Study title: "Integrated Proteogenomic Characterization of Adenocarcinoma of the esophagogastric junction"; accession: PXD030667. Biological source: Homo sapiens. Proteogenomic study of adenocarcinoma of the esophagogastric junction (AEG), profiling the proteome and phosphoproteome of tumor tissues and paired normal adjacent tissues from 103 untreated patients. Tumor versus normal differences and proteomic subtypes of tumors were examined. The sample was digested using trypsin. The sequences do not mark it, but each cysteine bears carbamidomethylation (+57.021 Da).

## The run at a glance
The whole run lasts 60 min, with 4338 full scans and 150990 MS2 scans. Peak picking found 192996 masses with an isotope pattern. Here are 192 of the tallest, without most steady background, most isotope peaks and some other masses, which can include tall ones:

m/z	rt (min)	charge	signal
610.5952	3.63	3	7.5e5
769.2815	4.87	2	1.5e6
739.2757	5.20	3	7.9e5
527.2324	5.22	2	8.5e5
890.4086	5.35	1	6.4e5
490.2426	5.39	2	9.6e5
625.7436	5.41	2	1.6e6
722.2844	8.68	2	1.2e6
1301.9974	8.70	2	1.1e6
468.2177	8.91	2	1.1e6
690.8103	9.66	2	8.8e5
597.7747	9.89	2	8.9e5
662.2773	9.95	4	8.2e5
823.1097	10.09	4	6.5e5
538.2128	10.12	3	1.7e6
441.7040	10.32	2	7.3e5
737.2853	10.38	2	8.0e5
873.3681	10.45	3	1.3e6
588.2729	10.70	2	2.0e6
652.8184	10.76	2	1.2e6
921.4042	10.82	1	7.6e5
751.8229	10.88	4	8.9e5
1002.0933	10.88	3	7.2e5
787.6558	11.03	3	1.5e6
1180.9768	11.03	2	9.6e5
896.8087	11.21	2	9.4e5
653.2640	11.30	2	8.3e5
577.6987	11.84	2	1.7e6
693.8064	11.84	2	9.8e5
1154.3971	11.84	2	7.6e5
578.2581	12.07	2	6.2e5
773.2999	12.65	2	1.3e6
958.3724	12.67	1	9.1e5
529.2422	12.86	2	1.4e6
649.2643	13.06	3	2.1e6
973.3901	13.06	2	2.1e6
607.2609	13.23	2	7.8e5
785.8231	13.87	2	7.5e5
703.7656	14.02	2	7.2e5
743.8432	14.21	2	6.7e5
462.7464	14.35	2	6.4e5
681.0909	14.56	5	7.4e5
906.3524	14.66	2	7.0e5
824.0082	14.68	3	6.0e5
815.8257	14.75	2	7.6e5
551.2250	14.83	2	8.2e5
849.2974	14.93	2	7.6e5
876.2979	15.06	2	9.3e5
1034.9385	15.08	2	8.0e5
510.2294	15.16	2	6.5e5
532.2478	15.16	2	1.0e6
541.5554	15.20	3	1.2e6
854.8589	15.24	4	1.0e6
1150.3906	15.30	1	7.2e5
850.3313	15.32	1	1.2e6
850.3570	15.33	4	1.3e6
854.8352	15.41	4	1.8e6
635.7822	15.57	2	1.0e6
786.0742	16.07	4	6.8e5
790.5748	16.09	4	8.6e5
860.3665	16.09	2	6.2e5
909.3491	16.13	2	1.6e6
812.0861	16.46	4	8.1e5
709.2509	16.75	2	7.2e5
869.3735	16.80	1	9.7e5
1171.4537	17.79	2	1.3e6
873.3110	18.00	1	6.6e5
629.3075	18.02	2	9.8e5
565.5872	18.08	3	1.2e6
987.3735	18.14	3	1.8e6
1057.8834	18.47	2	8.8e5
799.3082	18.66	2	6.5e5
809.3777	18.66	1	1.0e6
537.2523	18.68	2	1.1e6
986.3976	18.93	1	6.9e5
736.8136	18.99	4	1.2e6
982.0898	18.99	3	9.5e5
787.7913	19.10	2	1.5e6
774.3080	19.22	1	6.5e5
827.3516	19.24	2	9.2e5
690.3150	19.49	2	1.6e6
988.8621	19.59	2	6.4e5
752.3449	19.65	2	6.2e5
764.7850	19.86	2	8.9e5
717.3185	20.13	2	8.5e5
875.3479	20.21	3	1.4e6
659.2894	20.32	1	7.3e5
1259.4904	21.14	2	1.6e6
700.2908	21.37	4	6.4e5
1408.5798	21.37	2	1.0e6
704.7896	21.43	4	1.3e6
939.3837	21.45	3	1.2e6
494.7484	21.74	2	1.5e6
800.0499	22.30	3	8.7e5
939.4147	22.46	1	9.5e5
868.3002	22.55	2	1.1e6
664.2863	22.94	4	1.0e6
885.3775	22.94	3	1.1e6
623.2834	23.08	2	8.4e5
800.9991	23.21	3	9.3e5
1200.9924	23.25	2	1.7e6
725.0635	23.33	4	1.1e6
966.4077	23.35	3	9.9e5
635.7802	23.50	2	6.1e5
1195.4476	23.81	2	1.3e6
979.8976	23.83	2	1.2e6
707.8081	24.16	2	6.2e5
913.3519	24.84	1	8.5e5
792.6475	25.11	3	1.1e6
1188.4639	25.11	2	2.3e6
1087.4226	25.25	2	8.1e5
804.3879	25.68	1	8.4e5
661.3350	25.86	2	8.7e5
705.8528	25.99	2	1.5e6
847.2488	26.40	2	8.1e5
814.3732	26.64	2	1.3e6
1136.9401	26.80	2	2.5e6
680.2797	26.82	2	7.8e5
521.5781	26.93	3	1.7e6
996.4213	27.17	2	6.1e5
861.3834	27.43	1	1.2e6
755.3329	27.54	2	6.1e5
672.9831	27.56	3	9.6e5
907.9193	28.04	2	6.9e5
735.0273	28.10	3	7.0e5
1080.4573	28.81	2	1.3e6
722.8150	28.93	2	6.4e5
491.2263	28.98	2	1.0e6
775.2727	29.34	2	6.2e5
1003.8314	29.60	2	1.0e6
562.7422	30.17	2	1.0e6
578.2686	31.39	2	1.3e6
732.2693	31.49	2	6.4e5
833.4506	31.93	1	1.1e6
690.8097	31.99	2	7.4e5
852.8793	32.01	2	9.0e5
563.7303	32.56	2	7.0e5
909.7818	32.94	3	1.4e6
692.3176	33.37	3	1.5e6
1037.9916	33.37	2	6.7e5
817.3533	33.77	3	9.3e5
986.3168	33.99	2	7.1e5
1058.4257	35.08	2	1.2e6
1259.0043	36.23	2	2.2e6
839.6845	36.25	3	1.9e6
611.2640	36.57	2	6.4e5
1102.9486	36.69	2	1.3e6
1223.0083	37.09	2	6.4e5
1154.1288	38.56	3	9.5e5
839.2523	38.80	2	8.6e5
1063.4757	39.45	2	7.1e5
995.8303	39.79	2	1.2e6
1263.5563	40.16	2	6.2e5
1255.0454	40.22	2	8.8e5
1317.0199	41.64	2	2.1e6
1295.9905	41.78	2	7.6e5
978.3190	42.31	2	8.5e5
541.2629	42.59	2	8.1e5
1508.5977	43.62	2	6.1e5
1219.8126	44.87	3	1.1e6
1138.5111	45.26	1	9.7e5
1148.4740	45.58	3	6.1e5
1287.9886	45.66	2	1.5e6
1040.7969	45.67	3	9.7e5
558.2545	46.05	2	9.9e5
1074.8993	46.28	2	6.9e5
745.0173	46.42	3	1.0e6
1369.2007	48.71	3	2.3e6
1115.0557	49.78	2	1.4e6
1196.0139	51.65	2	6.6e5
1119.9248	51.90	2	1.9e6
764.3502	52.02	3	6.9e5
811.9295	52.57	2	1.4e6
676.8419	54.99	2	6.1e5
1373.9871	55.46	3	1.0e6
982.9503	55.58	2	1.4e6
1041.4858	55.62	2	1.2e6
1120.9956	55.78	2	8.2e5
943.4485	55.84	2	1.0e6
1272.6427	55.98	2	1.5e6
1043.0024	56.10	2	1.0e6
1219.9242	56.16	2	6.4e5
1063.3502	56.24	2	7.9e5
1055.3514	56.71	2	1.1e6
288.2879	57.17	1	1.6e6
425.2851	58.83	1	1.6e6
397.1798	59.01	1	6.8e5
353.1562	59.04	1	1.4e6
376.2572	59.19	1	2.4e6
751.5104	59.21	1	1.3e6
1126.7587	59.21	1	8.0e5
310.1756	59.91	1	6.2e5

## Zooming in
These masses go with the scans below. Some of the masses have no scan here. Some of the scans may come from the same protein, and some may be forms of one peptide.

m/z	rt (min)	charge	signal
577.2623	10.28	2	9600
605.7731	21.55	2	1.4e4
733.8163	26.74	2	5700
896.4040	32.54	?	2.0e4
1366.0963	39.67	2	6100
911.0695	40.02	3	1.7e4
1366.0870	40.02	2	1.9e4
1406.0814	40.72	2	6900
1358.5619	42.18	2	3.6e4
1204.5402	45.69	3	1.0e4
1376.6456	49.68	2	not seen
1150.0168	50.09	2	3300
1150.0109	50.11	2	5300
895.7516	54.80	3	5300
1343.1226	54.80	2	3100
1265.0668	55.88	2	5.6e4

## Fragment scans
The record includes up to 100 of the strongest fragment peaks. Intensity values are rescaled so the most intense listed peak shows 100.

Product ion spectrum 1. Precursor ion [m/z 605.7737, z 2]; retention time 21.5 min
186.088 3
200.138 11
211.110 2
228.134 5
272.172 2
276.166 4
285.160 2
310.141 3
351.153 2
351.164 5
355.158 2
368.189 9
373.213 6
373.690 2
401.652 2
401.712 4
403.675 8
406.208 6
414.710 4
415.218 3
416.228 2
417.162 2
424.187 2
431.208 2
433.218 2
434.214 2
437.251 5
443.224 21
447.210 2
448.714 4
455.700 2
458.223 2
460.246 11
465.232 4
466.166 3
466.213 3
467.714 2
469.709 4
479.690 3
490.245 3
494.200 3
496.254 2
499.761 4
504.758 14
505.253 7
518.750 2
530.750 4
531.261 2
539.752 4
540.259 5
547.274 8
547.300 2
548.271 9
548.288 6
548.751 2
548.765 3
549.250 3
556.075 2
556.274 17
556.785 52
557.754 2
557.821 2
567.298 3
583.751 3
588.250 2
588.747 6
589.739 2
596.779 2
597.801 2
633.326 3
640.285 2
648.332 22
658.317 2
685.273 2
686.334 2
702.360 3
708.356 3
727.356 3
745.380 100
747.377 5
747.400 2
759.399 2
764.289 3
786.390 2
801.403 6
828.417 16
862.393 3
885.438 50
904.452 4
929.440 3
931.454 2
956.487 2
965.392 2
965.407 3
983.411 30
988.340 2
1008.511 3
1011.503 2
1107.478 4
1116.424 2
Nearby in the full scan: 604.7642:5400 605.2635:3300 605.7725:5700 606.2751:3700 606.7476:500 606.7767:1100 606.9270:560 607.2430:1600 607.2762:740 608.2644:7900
Peaks accounted for: a2 200.138; b2-NH3 211.110; b2 228.134; y2 272.172; b3 285.160; b4-H3PO4 368.189; y3 373.213; y8-H3PO4++ 414.710; y4-NH3 443.224; y4 460.246; b4 466.166; y10-H3PO4++ 499.761; y10-H2O++ 539.752; y10-H2O++ isotope 540.259; y5 547.274; y10++ 548.751; precursor-H3PO4++ 556.785; precursor-H2O++ 596.779; y6 648.332; y7-H2O 727.356; y7 745.380; y8-H3PO4 828.417; y9-H3PO4 885.438; y9-H2O 965.407; y9 983.411
Top candidate: NLGT(ph)PTSSTPR
Chance of being right: 0.99
Protein: Phospholipid transfer protein C2CD2L (C2CD2L, O14523)

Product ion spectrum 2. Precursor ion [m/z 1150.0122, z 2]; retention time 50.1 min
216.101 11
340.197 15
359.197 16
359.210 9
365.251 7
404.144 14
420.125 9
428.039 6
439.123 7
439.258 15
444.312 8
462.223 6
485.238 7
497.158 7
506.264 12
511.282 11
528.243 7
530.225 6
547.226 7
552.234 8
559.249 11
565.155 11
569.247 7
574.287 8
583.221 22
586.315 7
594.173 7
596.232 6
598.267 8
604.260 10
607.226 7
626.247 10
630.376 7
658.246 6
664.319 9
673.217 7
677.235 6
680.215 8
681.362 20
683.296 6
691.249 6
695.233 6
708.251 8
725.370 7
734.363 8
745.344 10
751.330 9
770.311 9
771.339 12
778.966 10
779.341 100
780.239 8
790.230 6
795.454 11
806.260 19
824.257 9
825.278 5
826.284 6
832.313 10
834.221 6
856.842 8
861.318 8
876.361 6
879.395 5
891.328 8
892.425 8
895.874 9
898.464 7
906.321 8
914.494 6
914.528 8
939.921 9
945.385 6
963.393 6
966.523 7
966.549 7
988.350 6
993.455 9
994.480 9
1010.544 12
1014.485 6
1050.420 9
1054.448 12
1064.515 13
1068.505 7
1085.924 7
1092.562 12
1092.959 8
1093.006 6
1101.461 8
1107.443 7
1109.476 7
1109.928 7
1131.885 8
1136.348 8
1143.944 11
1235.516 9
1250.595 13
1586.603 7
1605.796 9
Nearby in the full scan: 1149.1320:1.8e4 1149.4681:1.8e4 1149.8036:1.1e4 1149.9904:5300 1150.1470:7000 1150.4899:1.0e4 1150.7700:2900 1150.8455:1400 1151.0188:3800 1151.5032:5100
Peaks accounted for: y3 359.210; y5-H3PO4 485.238; y5 583.221; b6 594.173; y7-H3PO4 681.362; b7 695.233; y7 779.341; b8-H2O 806.260; b8 824.257; y8 892.425; y10-H3PO4 966.549; y10 1064.515; b11 1107.443; b12 1235.516
Top candidate: SSSCGDTELLGQATLPVGS(ph)PSR
Chance of being right: 0.85
Protein: Phospholipid transfer protein C2CD2L (C2CD2L, O14523)

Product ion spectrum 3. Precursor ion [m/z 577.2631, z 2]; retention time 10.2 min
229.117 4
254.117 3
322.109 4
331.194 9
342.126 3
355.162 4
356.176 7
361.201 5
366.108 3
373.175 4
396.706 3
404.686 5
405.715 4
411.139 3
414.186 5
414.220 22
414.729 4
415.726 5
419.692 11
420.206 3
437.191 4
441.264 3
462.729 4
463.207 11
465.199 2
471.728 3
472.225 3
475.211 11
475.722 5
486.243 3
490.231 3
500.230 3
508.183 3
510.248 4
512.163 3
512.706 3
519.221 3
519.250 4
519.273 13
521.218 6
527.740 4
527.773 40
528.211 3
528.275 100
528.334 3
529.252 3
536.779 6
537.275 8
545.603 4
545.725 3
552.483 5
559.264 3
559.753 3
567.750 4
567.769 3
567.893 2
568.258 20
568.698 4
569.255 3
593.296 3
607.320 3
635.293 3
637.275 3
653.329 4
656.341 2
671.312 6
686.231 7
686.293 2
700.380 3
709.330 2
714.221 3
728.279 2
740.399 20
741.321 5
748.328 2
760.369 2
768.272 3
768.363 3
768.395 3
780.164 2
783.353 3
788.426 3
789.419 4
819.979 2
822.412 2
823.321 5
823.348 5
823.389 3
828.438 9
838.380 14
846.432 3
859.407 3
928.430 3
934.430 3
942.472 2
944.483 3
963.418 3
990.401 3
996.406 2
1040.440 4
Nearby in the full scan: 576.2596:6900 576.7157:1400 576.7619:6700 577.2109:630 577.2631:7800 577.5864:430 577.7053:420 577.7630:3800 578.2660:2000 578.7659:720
Peaks accounted for: b2 229.117; y3 331.194; internal SRS(ph) 411.139; y8-H3PO4++ 414.220; y7++ 419.692; y8++ 463.207; y9-H3PO4++ 471.728; y9-H3PO4++ isotope 472.225; b5 500.230; precursor-H3PO4++ 528.275; precursor-H2O++ 568.258; y5-NH3 637.275; b6 656.341; y7-H3PO4 740.399; y6 741.321; b8-H3PO4 822.412; b7 823.348; y7 838.380; y9-H3PO4 942.472; b9-NH3 990.401; y9 1040.440
Top candidate: LDSPSRS(ph)PSK
Chance of being right: 0.90
Protein: Phospholipid transfer protein C2CD2L (C2CD2L, O14523)

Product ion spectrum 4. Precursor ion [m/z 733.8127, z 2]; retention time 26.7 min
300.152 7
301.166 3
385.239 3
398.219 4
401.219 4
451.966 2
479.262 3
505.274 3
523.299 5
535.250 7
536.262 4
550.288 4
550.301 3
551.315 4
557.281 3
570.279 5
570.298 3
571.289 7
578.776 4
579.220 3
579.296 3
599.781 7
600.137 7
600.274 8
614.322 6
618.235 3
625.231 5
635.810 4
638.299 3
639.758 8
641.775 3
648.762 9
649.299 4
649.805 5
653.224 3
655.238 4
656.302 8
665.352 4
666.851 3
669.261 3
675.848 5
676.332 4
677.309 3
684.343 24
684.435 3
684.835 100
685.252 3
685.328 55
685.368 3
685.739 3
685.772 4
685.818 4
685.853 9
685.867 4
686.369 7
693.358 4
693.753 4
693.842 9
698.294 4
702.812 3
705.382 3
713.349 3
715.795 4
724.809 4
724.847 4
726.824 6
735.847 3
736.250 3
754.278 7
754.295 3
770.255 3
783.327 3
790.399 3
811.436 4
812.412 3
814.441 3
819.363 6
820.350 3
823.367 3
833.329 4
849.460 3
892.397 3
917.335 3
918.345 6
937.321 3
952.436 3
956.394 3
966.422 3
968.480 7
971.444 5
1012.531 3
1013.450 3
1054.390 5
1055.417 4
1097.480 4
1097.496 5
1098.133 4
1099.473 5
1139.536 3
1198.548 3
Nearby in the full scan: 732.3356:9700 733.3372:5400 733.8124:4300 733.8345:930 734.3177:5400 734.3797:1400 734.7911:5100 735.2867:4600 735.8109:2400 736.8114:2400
Peaks accounted for: b3 300.152; y4-H3PO4 398.219; internal VELH 479.262; y9-H3PO4++ 535.250; b5 550.301; y10-H3PO4++ 599.781; y5 625.231; y10-H2O++ 639.758; y10++ 648.762; y11-H3PO4++ 649.299; y11-H3PO4++ isotope 649.805; y6-H3PO4 656.302; precursor-H3PO4++ 684.835; a6 685.368; y11++ 698.294; b6 713.349; precursor-H2O++ 724.809; y6-H2O 736.250; y6 754.278; y7-H3PO4 819.363; y7 917.335; b8 971.444; y8 1054.390; b10-H3PO4 1097.496; y10-H3PO4 1198.548
Top candidate: AVELHYEEGS(ph)PR
Chance of being right: 0.99
Protein: Phospholipid transfer protein C2CD2L (C2CD2L, O14523)

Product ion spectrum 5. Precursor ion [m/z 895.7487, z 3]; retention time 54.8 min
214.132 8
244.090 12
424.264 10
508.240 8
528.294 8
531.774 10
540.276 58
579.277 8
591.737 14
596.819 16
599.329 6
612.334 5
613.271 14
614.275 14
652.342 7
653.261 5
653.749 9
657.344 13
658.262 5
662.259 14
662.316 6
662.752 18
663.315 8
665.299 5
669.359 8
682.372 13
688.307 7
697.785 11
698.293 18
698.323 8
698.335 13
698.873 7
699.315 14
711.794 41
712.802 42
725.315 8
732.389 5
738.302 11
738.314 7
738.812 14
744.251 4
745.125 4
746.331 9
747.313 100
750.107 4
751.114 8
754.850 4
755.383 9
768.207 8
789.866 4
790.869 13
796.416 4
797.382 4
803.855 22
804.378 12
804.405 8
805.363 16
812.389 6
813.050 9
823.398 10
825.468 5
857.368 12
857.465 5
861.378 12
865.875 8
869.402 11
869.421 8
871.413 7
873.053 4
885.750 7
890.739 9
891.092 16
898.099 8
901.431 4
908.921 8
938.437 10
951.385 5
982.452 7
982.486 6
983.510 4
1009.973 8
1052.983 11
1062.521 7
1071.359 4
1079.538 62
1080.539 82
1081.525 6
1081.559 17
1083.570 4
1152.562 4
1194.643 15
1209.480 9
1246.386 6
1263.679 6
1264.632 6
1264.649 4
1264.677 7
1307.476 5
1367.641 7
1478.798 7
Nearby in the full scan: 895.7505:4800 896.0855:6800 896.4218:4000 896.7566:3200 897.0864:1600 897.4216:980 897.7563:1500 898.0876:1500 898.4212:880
Peaks accounted for: b2 214.132; b4 424.264; y10-NH3++ 531.774; y10++ 540.276; y11++ 596.819; b6 612.334; b12-H3PO4++ 613.271; b7-NH3 652.342; b12-H2O++ 653.261; b12-NH3++ 653.749; b12++ 662.259; b7 669.359; b14-H3PO4++ 698.323; b13++ 711.794; b14-H2O++ 738.314; b14-NH3++ 738.812; b14++ 747.313; b15++ 803.855; y7 812.389; y8 869.402; b17++ 908.921; b9 951.385; b10-H3PO4 982.452; y9 982.486; y10-NH3 1062.521; y10 1079.538; y10 isotope 1080.539; b11 1209.480; y12 1263.679; y12 isotope 1264.677
Top candidate: RGPLTSGS(ph)DEENVALPLGDNVLTHN
Chance of being right: 0.90
Protein: Cytoplasmic dynein 1 light intermediate chain 2 (DYNC1LI2, O43237)

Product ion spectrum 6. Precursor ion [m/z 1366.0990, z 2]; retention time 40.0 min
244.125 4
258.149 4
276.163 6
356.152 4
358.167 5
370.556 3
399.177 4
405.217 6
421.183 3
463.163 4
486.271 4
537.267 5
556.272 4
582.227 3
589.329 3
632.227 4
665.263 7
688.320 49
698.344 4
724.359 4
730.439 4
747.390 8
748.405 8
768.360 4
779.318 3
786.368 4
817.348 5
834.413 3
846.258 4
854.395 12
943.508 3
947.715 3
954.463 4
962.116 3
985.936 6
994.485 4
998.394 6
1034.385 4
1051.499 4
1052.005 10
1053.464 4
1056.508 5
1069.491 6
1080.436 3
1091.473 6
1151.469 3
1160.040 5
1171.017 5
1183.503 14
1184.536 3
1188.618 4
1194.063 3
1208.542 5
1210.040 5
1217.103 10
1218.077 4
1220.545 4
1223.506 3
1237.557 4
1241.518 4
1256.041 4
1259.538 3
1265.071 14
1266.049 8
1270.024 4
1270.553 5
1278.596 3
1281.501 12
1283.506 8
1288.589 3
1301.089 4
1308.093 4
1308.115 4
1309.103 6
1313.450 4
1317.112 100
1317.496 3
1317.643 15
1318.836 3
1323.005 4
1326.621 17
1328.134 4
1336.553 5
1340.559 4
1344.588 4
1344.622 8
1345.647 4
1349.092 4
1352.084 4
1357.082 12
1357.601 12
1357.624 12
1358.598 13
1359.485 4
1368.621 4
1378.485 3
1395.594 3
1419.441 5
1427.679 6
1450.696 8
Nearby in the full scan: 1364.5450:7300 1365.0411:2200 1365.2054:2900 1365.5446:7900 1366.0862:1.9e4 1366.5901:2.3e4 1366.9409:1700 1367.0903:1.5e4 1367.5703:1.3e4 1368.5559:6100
Peaks accounted for: y2 276.163; y3 405.217; y5 589.329; b6 688.320; y7 747.390; b7-NH3 768.360; b8-H3PO4 854.395; y20-H3PO4++ 1051.499; y20-H3PO4++ isotope 1052.005; y20-H2O++ 1091.473; b11-H3PO4 1183.503; y22++ 1208.542; y23++ 1265.071; b24-H2O++ 1270.024; b24-NH3++ 1270.553; b11 1281.501; precursor-H3PO4++ 1317.112; precursor-H2O++ 1357.082; precursor-NH3++ 1357.601; y14 1450.696
Top candidate: SDISERPS(ph)VDDIESETGSTGALETR
Chance of being right: 0.90
Protein: Phospholipid transfer protein C2CD2L (C2CD2L, O14523)

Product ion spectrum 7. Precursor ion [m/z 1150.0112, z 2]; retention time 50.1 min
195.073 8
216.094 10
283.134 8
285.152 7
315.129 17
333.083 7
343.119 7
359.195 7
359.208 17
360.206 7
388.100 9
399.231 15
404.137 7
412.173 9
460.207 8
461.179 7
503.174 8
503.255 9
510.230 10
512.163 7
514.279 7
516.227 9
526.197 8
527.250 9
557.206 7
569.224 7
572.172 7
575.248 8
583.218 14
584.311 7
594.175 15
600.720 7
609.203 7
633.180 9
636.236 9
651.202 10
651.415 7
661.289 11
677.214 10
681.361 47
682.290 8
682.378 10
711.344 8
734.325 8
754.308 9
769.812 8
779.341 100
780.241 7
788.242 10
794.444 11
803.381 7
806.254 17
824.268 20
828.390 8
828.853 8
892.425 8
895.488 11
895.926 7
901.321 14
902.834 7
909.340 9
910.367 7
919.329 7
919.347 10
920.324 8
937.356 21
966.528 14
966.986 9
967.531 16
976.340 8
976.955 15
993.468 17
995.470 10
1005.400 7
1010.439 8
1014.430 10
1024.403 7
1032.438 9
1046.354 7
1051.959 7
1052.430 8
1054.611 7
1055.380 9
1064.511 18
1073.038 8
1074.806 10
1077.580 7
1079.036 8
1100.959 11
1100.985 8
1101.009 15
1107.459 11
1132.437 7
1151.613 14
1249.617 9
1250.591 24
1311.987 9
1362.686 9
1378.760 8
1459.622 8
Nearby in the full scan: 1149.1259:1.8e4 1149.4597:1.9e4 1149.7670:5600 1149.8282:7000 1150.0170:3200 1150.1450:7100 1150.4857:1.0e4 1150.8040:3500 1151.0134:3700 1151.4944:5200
Same precursor as scan 2 and at about the same time. Shared peaks include scan 2's b6, b8, b11, y3, y5, y7, y8 and y10.
Peaks accounted for: internal CGD 333.083; y3 359.208; y4 526.197; y5 583.218; y6-H3PO4 584.311; b6 594.175; b7-H2O 677.214; y7-H3PO4 681.361; y6 682.290; y7 779.341; y8-H3PO4 794.444; b8-H2O 806.254; b8 824.268; y8 892.425; y9-H3PO4 895.488; b9-H2O 919.347; b9 937.356; y10-H3PO4 966.528; y10-H3PO4 isotope 967.531; y9 993.468; b10-H2O 1032.438; y10 1064.511; precursor-H3PO4++ 1101.009; b11 1107.459; y12-H3PO4 1151.613; y12 1249.617; y13 1362.686
Top candidate: SSSCGDTELLGQATLPVGS(ph)PSR
Chance of being right: 0.95
Protein: Phospholipid transfer protein C2CD2L (C2CD2L, O14523)

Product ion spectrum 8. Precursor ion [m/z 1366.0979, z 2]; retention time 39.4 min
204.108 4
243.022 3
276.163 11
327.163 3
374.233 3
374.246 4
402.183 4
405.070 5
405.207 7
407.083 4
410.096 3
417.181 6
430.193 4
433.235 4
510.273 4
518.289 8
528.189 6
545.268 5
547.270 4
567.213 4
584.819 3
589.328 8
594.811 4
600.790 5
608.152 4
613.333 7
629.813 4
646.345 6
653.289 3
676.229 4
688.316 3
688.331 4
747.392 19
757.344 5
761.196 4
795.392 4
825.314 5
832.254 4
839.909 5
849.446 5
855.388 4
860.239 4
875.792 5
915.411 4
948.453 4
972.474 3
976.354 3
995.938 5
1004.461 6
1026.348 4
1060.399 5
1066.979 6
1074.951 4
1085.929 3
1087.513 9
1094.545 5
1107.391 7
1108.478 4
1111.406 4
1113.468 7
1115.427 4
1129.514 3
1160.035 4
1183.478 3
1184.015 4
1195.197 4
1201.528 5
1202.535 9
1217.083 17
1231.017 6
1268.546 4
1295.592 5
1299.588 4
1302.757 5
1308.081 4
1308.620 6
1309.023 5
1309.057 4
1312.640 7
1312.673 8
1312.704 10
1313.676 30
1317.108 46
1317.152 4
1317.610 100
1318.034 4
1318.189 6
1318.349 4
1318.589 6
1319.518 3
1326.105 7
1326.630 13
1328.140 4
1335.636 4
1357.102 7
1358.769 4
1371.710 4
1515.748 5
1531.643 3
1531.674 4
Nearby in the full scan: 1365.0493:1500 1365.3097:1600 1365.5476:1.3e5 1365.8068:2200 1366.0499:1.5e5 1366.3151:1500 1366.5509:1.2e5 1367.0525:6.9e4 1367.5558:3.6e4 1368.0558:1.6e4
The same precursor as scan 6. A modification may sit on another residue here, which would move the fragments between the two sites. The peaks in common include that scan's b6, y2, y3, y5 and y7.
Peaks accounted for: y2 276.163; y3 405.207; y4 518.289; y5 589.328; y6 646.345; b6 688.331; y7 747.392; b8-NH3 855.388; b11 1201.528; precursor-H3PO4++ 1317.108; precursor-H3PO4++ isotope 1317.610; precursor-H2O++ 1357.102
Top candidate: SDISERPSVDDIES(ph)ETGSTGALETR
Chance of being right: 0.50
Lower-ranked matches: SDISERPSVDDIESETGS(ph)TGALETR (0.25); SDISERPSVDDIESET(ph)GSTGALETR (0.15)
Protein: Phospholipid transfer protein C2CD2L (C2CD2L, O14523)

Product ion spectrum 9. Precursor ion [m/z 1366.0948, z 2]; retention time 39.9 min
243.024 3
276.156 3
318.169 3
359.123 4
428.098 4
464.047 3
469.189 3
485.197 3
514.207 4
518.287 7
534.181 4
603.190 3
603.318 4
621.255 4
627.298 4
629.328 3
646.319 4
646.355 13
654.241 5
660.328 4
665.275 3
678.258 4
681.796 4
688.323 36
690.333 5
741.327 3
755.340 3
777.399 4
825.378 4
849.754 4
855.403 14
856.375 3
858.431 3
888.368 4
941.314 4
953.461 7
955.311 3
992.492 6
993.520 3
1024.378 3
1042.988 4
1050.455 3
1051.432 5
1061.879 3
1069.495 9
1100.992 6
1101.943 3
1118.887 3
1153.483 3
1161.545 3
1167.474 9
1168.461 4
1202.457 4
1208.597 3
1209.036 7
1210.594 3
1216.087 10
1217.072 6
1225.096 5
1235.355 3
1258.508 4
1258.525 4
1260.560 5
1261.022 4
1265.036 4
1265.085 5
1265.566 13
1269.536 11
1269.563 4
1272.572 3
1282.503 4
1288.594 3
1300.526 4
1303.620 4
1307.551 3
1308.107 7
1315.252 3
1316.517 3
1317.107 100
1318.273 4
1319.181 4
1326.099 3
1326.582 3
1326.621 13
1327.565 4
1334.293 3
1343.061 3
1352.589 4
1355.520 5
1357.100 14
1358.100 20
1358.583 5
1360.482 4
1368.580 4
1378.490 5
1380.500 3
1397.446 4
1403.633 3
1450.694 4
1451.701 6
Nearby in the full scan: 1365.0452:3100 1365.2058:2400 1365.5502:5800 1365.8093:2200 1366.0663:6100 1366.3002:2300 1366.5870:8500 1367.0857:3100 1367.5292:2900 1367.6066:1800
The same precursor as scan 6 and at about the same time. Recurring here: that scan's b6, y14 and y23++.
Peaks accounted for: b5-H2O 514.207; y4 518.287; y6-NH3 629.328; y6 646.355; a6 660.328; b6 688.323; b9-H3PO4 953.461; y10 992.492; b9 1051.432; y12 1208.597; y23-H3PO4++ 1216.087; y23++ 1265.085; precursor-H3PO4++ 1317.107; precursor-H2O++ 1357.100; y14 1450.694; y14 isotope 1451.701
Top candidate: SDISERPS(ph)VDDIESETGSTGALETR
Chance of being right: 0.60
Lower-ranked matches: S(ph)DISERPSVDDIESETGSTGALETR (0.20)
Protein: Phospholipid transfer protein C2CD2L (C2CD2L, O14523)

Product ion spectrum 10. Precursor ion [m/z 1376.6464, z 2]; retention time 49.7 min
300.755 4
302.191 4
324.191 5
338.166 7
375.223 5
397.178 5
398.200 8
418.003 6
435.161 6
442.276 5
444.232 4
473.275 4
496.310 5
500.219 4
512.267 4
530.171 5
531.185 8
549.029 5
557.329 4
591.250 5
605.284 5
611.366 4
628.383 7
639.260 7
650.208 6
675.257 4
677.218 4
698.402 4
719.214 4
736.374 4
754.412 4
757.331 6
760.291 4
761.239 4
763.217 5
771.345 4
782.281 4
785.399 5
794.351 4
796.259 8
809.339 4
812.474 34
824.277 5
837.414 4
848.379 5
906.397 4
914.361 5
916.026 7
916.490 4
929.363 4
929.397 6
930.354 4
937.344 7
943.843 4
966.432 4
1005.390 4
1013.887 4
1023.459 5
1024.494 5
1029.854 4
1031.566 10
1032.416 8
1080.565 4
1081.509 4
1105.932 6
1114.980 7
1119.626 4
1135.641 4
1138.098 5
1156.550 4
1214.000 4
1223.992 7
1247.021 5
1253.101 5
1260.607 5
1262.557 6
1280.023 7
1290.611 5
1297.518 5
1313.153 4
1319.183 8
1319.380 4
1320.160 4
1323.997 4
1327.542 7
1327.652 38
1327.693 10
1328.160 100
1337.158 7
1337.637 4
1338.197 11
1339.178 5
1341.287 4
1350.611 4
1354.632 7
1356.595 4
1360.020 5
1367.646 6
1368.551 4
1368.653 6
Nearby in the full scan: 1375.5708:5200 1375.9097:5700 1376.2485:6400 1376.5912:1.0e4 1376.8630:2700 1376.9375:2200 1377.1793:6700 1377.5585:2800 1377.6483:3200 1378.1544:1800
Relative to scan 7, this peptide measures about 453.27 Da heavier. Recurring here: scan 7's b8 and b9. Moved by the same mass: scan 7's y3 to 812.474 (y7 here).
Peaks accounted for: y5-NH3 611.366; y5 628.383; b7-H2O 677.218; y6-NH3 698.402; y7 812.474; b8 824.277; y18-H3PO4++ 916.026; b9 937.344; b10-H2O 1032.416; precursor-H3PO4++ 1327.652; y12-H2O 1327.693; precursor-H3PO4++ isotope 1328.160; precursor-H2O++ 1367.646
Top candidate: SSSCGDTELLGQATLPVGS(ph)PSRPLSR
Chance of being right: 0.55
Lower-ranked matches: SSSCGDTELLGQAT(ph)LPVGSPSRPLSR (0.05)
Protein: Phospholipid transfer protein C2CD2L (C2CD2L, O14523), if the peptide is right

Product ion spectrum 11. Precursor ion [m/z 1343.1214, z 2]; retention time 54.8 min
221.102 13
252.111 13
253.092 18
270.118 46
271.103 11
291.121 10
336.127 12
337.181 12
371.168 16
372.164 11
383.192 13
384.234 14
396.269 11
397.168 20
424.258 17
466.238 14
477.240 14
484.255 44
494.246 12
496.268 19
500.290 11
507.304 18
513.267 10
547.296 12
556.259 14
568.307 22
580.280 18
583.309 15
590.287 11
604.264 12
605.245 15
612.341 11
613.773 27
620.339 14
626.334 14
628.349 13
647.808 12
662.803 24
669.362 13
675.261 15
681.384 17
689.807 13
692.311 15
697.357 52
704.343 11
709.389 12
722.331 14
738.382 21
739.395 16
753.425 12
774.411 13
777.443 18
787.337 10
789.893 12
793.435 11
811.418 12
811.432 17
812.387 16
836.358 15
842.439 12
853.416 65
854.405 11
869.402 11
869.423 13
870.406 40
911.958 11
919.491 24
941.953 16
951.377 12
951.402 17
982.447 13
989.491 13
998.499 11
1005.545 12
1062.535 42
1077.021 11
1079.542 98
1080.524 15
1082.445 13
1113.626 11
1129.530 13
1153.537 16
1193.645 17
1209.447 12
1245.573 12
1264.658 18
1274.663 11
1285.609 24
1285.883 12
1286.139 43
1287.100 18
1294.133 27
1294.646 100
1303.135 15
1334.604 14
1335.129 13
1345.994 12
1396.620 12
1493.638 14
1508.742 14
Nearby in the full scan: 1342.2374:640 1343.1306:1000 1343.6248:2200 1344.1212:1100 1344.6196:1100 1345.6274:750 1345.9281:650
Same neutral mass as scan 5, in a different charge state and at about the same time. Recurring here: scan 5's b4, b6, b7, b9, y7, y8 and y10.
Peaks accounted for: y2-NH3 253.092; y2 270.118; y3 371.168; internal PLGD 383.192; a4 396.269; b4 424.258; y4-H2O 466.238; y4 484.255; b5-H2O 507.304; y5 583.309; b6 612.341; b13-H3PO4++ 662.803; b7 669.362; y6 697.357; b8-H3PO4 738.382; y7 812.387; b8 836.358; b9-H3PO4 853.416; y8 869.402; b9 951.402; b10-H3PO4 982.447; y10-NH3 1062.535; y10 1079.542; b11 1209.447; precursor-H3PO4++ 1294.133; precursor-NH3++ 1334.604; b14 1493.638; b15-H3PO4 1508.742
Top candidate: RGPLTSGS(ph)DEENVALPLGDNVLTHN
Chance of being right: 0.95
Protein: Cytoplasmic dynein 1 light intermediate chain 2 (DYNC1LI2, O43237)

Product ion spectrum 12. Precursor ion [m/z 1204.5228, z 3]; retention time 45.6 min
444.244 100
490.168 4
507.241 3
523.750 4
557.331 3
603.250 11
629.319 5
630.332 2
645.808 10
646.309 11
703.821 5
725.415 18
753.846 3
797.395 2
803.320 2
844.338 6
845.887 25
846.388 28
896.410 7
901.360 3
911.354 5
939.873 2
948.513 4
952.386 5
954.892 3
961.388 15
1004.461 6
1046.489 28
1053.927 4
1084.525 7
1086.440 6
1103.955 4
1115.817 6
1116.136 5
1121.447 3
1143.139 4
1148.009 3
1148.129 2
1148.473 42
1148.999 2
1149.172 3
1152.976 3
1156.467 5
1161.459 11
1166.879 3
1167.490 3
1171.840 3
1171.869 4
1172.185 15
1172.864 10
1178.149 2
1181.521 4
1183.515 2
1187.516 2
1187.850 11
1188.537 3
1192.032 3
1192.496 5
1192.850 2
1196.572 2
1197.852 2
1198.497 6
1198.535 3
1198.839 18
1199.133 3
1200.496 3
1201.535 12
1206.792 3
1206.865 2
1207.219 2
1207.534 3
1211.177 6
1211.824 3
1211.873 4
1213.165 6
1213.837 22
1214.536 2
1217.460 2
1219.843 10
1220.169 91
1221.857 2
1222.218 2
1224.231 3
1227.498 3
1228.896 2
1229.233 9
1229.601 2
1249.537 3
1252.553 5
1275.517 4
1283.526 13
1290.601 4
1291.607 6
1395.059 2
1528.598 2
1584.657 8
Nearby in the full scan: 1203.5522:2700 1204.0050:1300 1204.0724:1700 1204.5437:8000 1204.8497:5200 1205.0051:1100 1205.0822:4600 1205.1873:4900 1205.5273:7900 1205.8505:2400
Peaks accounted for: y4 444.244; internal PGS(ph)PA 490.168; y10++ 523.750; y5 557.331; internal PGS(ph)PAI 603.250; y12++ 645.808; y12++ isotope 646.309; y7 725.415; y14++ 753.846; b19++ 803.320; b8 844.338; y16++ 845.887; y16++ isotope 846.388; y17++ 896.410; b9 901.360; y10-H3PO4 948.513; b22-H2O++ 952.386; b22++ 961.388; y10 1046.489; b12 1086.440; b25++ 1103.955; y23++ 1148.009; b26++ 1161.459; precursor-NH3+++ 1198.839; b28++ 1283.526; y12 1290.601; y12 isotope 1291.607; b34++ 1584.657
Top candidate: DFCVHGGAGGGAGSSGGSSSQTPSTDPFPGS(ph)PAIPAEK
Chance of being right: 0.90
Protein: Integrator complex subunit 5 (INTS5, Q6P9B9)

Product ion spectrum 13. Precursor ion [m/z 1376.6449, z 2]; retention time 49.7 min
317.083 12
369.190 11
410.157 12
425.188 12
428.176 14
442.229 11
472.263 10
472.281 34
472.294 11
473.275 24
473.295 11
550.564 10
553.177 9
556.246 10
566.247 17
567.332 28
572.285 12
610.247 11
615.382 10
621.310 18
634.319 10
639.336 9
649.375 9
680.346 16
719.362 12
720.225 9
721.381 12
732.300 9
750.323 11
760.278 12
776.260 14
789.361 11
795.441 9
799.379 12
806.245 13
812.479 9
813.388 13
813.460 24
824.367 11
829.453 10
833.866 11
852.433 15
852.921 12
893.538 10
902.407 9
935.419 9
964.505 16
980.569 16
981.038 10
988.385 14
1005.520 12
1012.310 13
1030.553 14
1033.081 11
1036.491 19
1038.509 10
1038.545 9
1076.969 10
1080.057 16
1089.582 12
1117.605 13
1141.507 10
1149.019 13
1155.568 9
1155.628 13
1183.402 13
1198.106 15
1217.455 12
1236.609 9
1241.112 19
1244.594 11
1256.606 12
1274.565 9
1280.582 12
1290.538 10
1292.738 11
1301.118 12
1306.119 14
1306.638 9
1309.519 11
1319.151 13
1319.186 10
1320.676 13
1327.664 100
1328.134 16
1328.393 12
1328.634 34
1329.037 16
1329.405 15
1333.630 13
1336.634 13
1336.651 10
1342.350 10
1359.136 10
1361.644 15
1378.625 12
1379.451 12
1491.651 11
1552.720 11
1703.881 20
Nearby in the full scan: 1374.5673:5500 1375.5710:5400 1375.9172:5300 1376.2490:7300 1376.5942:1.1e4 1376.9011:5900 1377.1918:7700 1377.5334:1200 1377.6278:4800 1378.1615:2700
Peaks accounted for: y4 472.294; y7-NH3 795.441; y7 812.479; y19-H3PO4++ 980.569; y9 1036.491; y20++ 1080.057; b25-H2O++ 1280.582; precursor-H3PO4++ 1327.664
Top candidate: SSSCGDTELLGQATLPVGS(ph)PSRPLSR
Chance of being right: 0.50
Protein: Phospholipid transfer protein C2CD2L (C2CD2L, O14523), if the peptide is right

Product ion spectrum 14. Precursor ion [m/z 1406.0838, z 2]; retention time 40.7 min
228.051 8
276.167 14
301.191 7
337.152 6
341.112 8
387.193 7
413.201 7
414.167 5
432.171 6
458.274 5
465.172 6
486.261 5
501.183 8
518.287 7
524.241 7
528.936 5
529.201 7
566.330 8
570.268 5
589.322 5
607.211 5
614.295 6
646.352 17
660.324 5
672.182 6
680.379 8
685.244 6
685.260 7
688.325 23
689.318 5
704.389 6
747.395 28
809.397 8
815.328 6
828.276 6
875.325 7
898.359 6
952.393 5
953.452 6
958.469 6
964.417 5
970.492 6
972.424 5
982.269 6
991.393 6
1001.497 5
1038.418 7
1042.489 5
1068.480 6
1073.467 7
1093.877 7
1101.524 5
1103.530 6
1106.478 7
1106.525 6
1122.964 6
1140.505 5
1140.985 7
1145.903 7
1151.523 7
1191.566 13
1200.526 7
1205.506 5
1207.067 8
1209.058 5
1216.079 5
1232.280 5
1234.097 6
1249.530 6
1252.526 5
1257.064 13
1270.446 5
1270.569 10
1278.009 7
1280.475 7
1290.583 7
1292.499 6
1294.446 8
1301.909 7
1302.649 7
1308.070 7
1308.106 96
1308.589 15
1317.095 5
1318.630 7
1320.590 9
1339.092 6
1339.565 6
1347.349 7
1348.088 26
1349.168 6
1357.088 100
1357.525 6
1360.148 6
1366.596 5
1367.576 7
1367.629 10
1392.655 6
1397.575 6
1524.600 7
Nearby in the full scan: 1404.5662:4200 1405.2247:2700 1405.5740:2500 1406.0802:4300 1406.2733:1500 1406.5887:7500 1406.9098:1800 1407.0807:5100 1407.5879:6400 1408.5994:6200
Peaks accounted for: y2 276.167; y3-H2O 387.193; y4 518.287; y5 589.322; y6 646.352; b6 688.325; y7 747.395; b8 952.393; b9-H3PO4 953.452; b10-H3PO4 1068.480; y11-H3PO4 1103.530; precursor-H3PO4++ 1357.088; precursor-NH3++ 1397.575
Top candidate: SDISERPS(ph)VDDIESETGS(ph)TGALETR
Chance of being right: 0.30
Lower-ranked matches: SDISERPS(ph)VDDIES(ph)ETGSTGALETR (0.15); S(ph)DISERPSVDDIESETGS(ph)TGALETR (0.10); SDISERPSVDDIES(ph)ETGS(ph)TGALETR (0.10)
Protein: Phospholipid transfer protein C2CD2L (C2CD2L, O14523), if the peptide is right

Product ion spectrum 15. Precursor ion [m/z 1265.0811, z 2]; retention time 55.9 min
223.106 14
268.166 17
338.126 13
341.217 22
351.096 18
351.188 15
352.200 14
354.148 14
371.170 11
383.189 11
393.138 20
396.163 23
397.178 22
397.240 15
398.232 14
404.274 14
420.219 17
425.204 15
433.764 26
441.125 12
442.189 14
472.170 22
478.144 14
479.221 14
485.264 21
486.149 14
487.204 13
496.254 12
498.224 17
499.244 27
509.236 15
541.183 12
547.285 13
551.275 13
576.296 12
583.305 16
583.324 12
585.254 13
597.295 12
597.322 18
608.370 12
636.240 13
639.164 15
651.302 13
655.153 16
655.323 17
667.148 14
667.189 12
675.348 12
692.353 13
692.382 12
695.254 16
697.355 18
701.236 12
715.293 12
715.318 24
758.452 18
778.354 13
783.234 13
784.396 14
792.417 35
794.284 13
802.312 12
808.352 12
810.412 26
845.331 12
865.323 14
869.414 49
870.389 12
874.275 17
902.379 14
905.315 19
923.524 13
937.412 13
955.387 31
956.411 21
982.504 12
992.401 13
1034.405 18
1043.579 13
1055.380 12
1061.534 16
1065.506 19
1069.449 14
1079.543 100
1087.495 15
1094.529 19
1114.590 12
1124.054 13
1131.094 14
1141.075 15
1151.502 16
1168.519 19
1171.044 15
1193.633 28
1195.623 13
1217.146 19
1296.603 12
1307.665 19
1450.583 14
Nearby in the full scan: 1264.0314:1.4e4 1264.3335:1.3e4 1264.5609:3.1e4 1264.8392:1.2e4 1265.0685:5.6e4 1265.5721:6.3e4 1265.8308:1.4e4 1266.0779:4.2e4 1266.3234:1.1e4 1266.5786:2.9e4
Peaks accounted for: b3 268.166; y3-NH3 354.148; y3 371.170; y5 583.324; y6 697.355; y8 869.414; b10-H3PO4 955.387; y9 982.504; y10-H2O 1061.534; b11-H3PO4 1069.449; y10 1079.543; b12-H3PO4 1168.519; b14 1450.583
Top candidate: GPLTS(ph)GSDEENVALPLGDNVLTHN
Chance of being right: 0.40
Lower-ranked matches: GPLT(ph)SGSDEENVALPLGDNVLTHN (0.30); GPLTSGS(ph)DEENVALPLGDNVLTHN (0.20)
Protein: Cytoplasmic dynein 1 light intermediate chain 2 (DYNC1LI2, O43237)

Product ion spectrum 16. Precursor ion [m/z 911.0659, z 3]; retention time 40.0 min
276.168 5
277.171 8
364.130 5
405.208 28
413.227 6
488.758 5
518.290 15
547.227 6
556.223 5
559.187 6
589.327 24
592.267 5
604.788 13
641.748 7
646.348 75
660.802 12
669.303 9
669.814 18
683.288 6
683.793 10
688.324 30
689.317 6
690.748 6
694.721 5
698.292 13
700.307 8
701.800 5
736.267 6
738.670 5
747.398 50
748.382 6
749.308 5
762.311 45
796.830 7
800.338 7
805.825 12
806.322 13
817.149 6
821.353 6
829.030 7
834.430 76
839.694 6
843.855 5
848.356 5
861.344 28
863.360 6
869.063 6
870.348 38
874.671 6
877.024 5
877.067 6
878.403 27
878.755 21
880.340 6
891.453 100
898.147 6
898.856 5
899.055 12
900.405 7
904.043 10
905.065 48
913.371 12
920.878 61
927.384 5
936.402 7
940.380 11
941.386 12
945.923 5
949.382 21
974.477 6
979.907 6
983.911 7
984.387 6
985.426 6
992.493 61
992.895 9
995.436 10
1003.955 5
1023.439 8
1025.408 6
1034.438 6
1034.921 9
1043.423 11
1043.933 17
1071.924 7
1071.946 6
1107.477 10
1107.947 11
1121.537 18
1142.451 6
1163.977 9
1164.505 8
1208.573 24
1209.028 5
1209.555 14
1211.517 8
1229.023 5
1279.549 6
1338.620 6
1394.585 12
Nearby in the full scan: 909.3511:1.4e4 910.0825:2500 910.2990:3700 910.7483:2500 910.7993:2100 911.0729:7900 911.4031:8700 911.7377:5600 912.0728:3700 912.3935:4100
Same neutral mass as scan 6, in a different charge state and at about the same time. Recurring here: that scan's b6, y2, y3, y5 and y7.
Peaks accounted for: y2 276.168; y3 405.208; y4 518.290; y5 589.327; b11-H3PO4++ 592.267; y12++ 604.788; y6 646.348; y13-NH3++ 660.802; y13++ 669.303; b6 688.324; y7 747.398; b13++ 762.311; b14-H2O++ 796.830; b14++ 805.825; b14++ isotope 806.322; b15-H3PO4++ 821.353; y8 834.430; b15-H2O++ 861.344; b15++ 870.348; precursor-H3PO4+++ 878.403; y9 891.453; b17-H3PO4++ 900.405; precursor-H2O+++ 905.065; b16++ 920.878; b17-H2O++ 940.380; b17++ 949.382; y10-H2O 974.477; b18-H2O++ 983.911; b18-NH3++ 984.387; y10 992.493; b18++ 992.895; b19-H2O++ 1034.438; b19-NH3++ 1034.921; b19++ 1043.423; b19++ isotope 1043.933; b20++ 1071.946; y11 1121.537; b22++ 1163.977; y12 1208.573; b12 1394.585
Top candidate: SDISERPS(ph)VDDIESETGSTGALETR
Chance of being right: 0.85
Lower-ranked matches: S(ph)DISERPSVDDIESETGSTGALETR (0.10)
Protein: Phospholipid transfer protein C2CD2L (C2CD2L, O14523)

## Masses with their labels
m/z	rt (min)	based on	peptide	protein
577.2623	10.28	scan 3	LDSPSRS(ph)PSK	C2CD2L
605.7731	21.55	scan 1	NLGT(ph)PTSSTPR	C2CD2L
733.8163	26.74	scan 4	AVELHYEEGS(ph)PR	C2CD2L
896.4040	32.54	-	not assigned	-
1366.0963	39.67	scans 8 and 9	SDISERPS(ph)VDDIESETGSTGALETR (site uncertain)	C2CD2L
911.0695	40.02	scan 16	SDISERPS(ph)VDDIESETGSTGALETR (site uncertain)	C2CD2L
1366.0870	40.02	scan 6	SDISERPS(ph)VDDIESETGSTGALETR	C2CD2L
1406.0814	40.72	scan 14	SDISERPS(ph)VDDIESETGS(ph)TGALETR (only a guess)	C2CD2L, if the peptide is right
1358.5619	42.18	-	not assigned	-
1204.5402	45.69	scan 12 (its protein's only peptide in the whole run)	DFCVHGGAGGGAGSSGGSSSQTPSTDPFPGS(ph)PAIPAEK	INTS5 (rests on one peptide)
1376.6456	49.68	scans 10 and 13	SSSCGDTELLGQATLPVGS(ph)PSRPLSR (uncertain)	C2CD2L, if the peptide is right
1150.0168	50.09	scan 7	SSSCGDTELLGQATLPVGS(ph)PSR	C2CD2L
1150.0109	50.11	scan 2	SSSCGDTELLGQATLPVGS(ph)PSR	C2CD2L
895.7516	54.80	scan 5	RGPLTSGS(ph)DEENVALPLGDNVLTHN	DYNC1LI2
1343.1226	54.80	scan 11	RGPLTSGS(ph)DEENVALPLGDNVLTHN	DYNC1LI2
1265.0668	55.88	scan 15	GPLTS(ph)GSDEENVALPLGDNVLTHN (site uncertain)	DYNC1LI2

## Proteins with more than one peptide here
- Scans 1, 2, 3, 4, 6, 7, 8, 9 and 16: 5 peptides of Phospholipid transfer protein C2CD2L (C2CD2L, O14523). These scans cover residues 356-377, 402-424, 462-471 and 606-630 of its 706 residues. Scans 10, 13 and 14 may belong here too.
- Scans 5, 11 and 15: 2 peptides of Cytoplasmic dynein 1 light intermediate chain 2 (DYNC1LI2, O43237). These scans cover residues 198-222 of its 492 residues.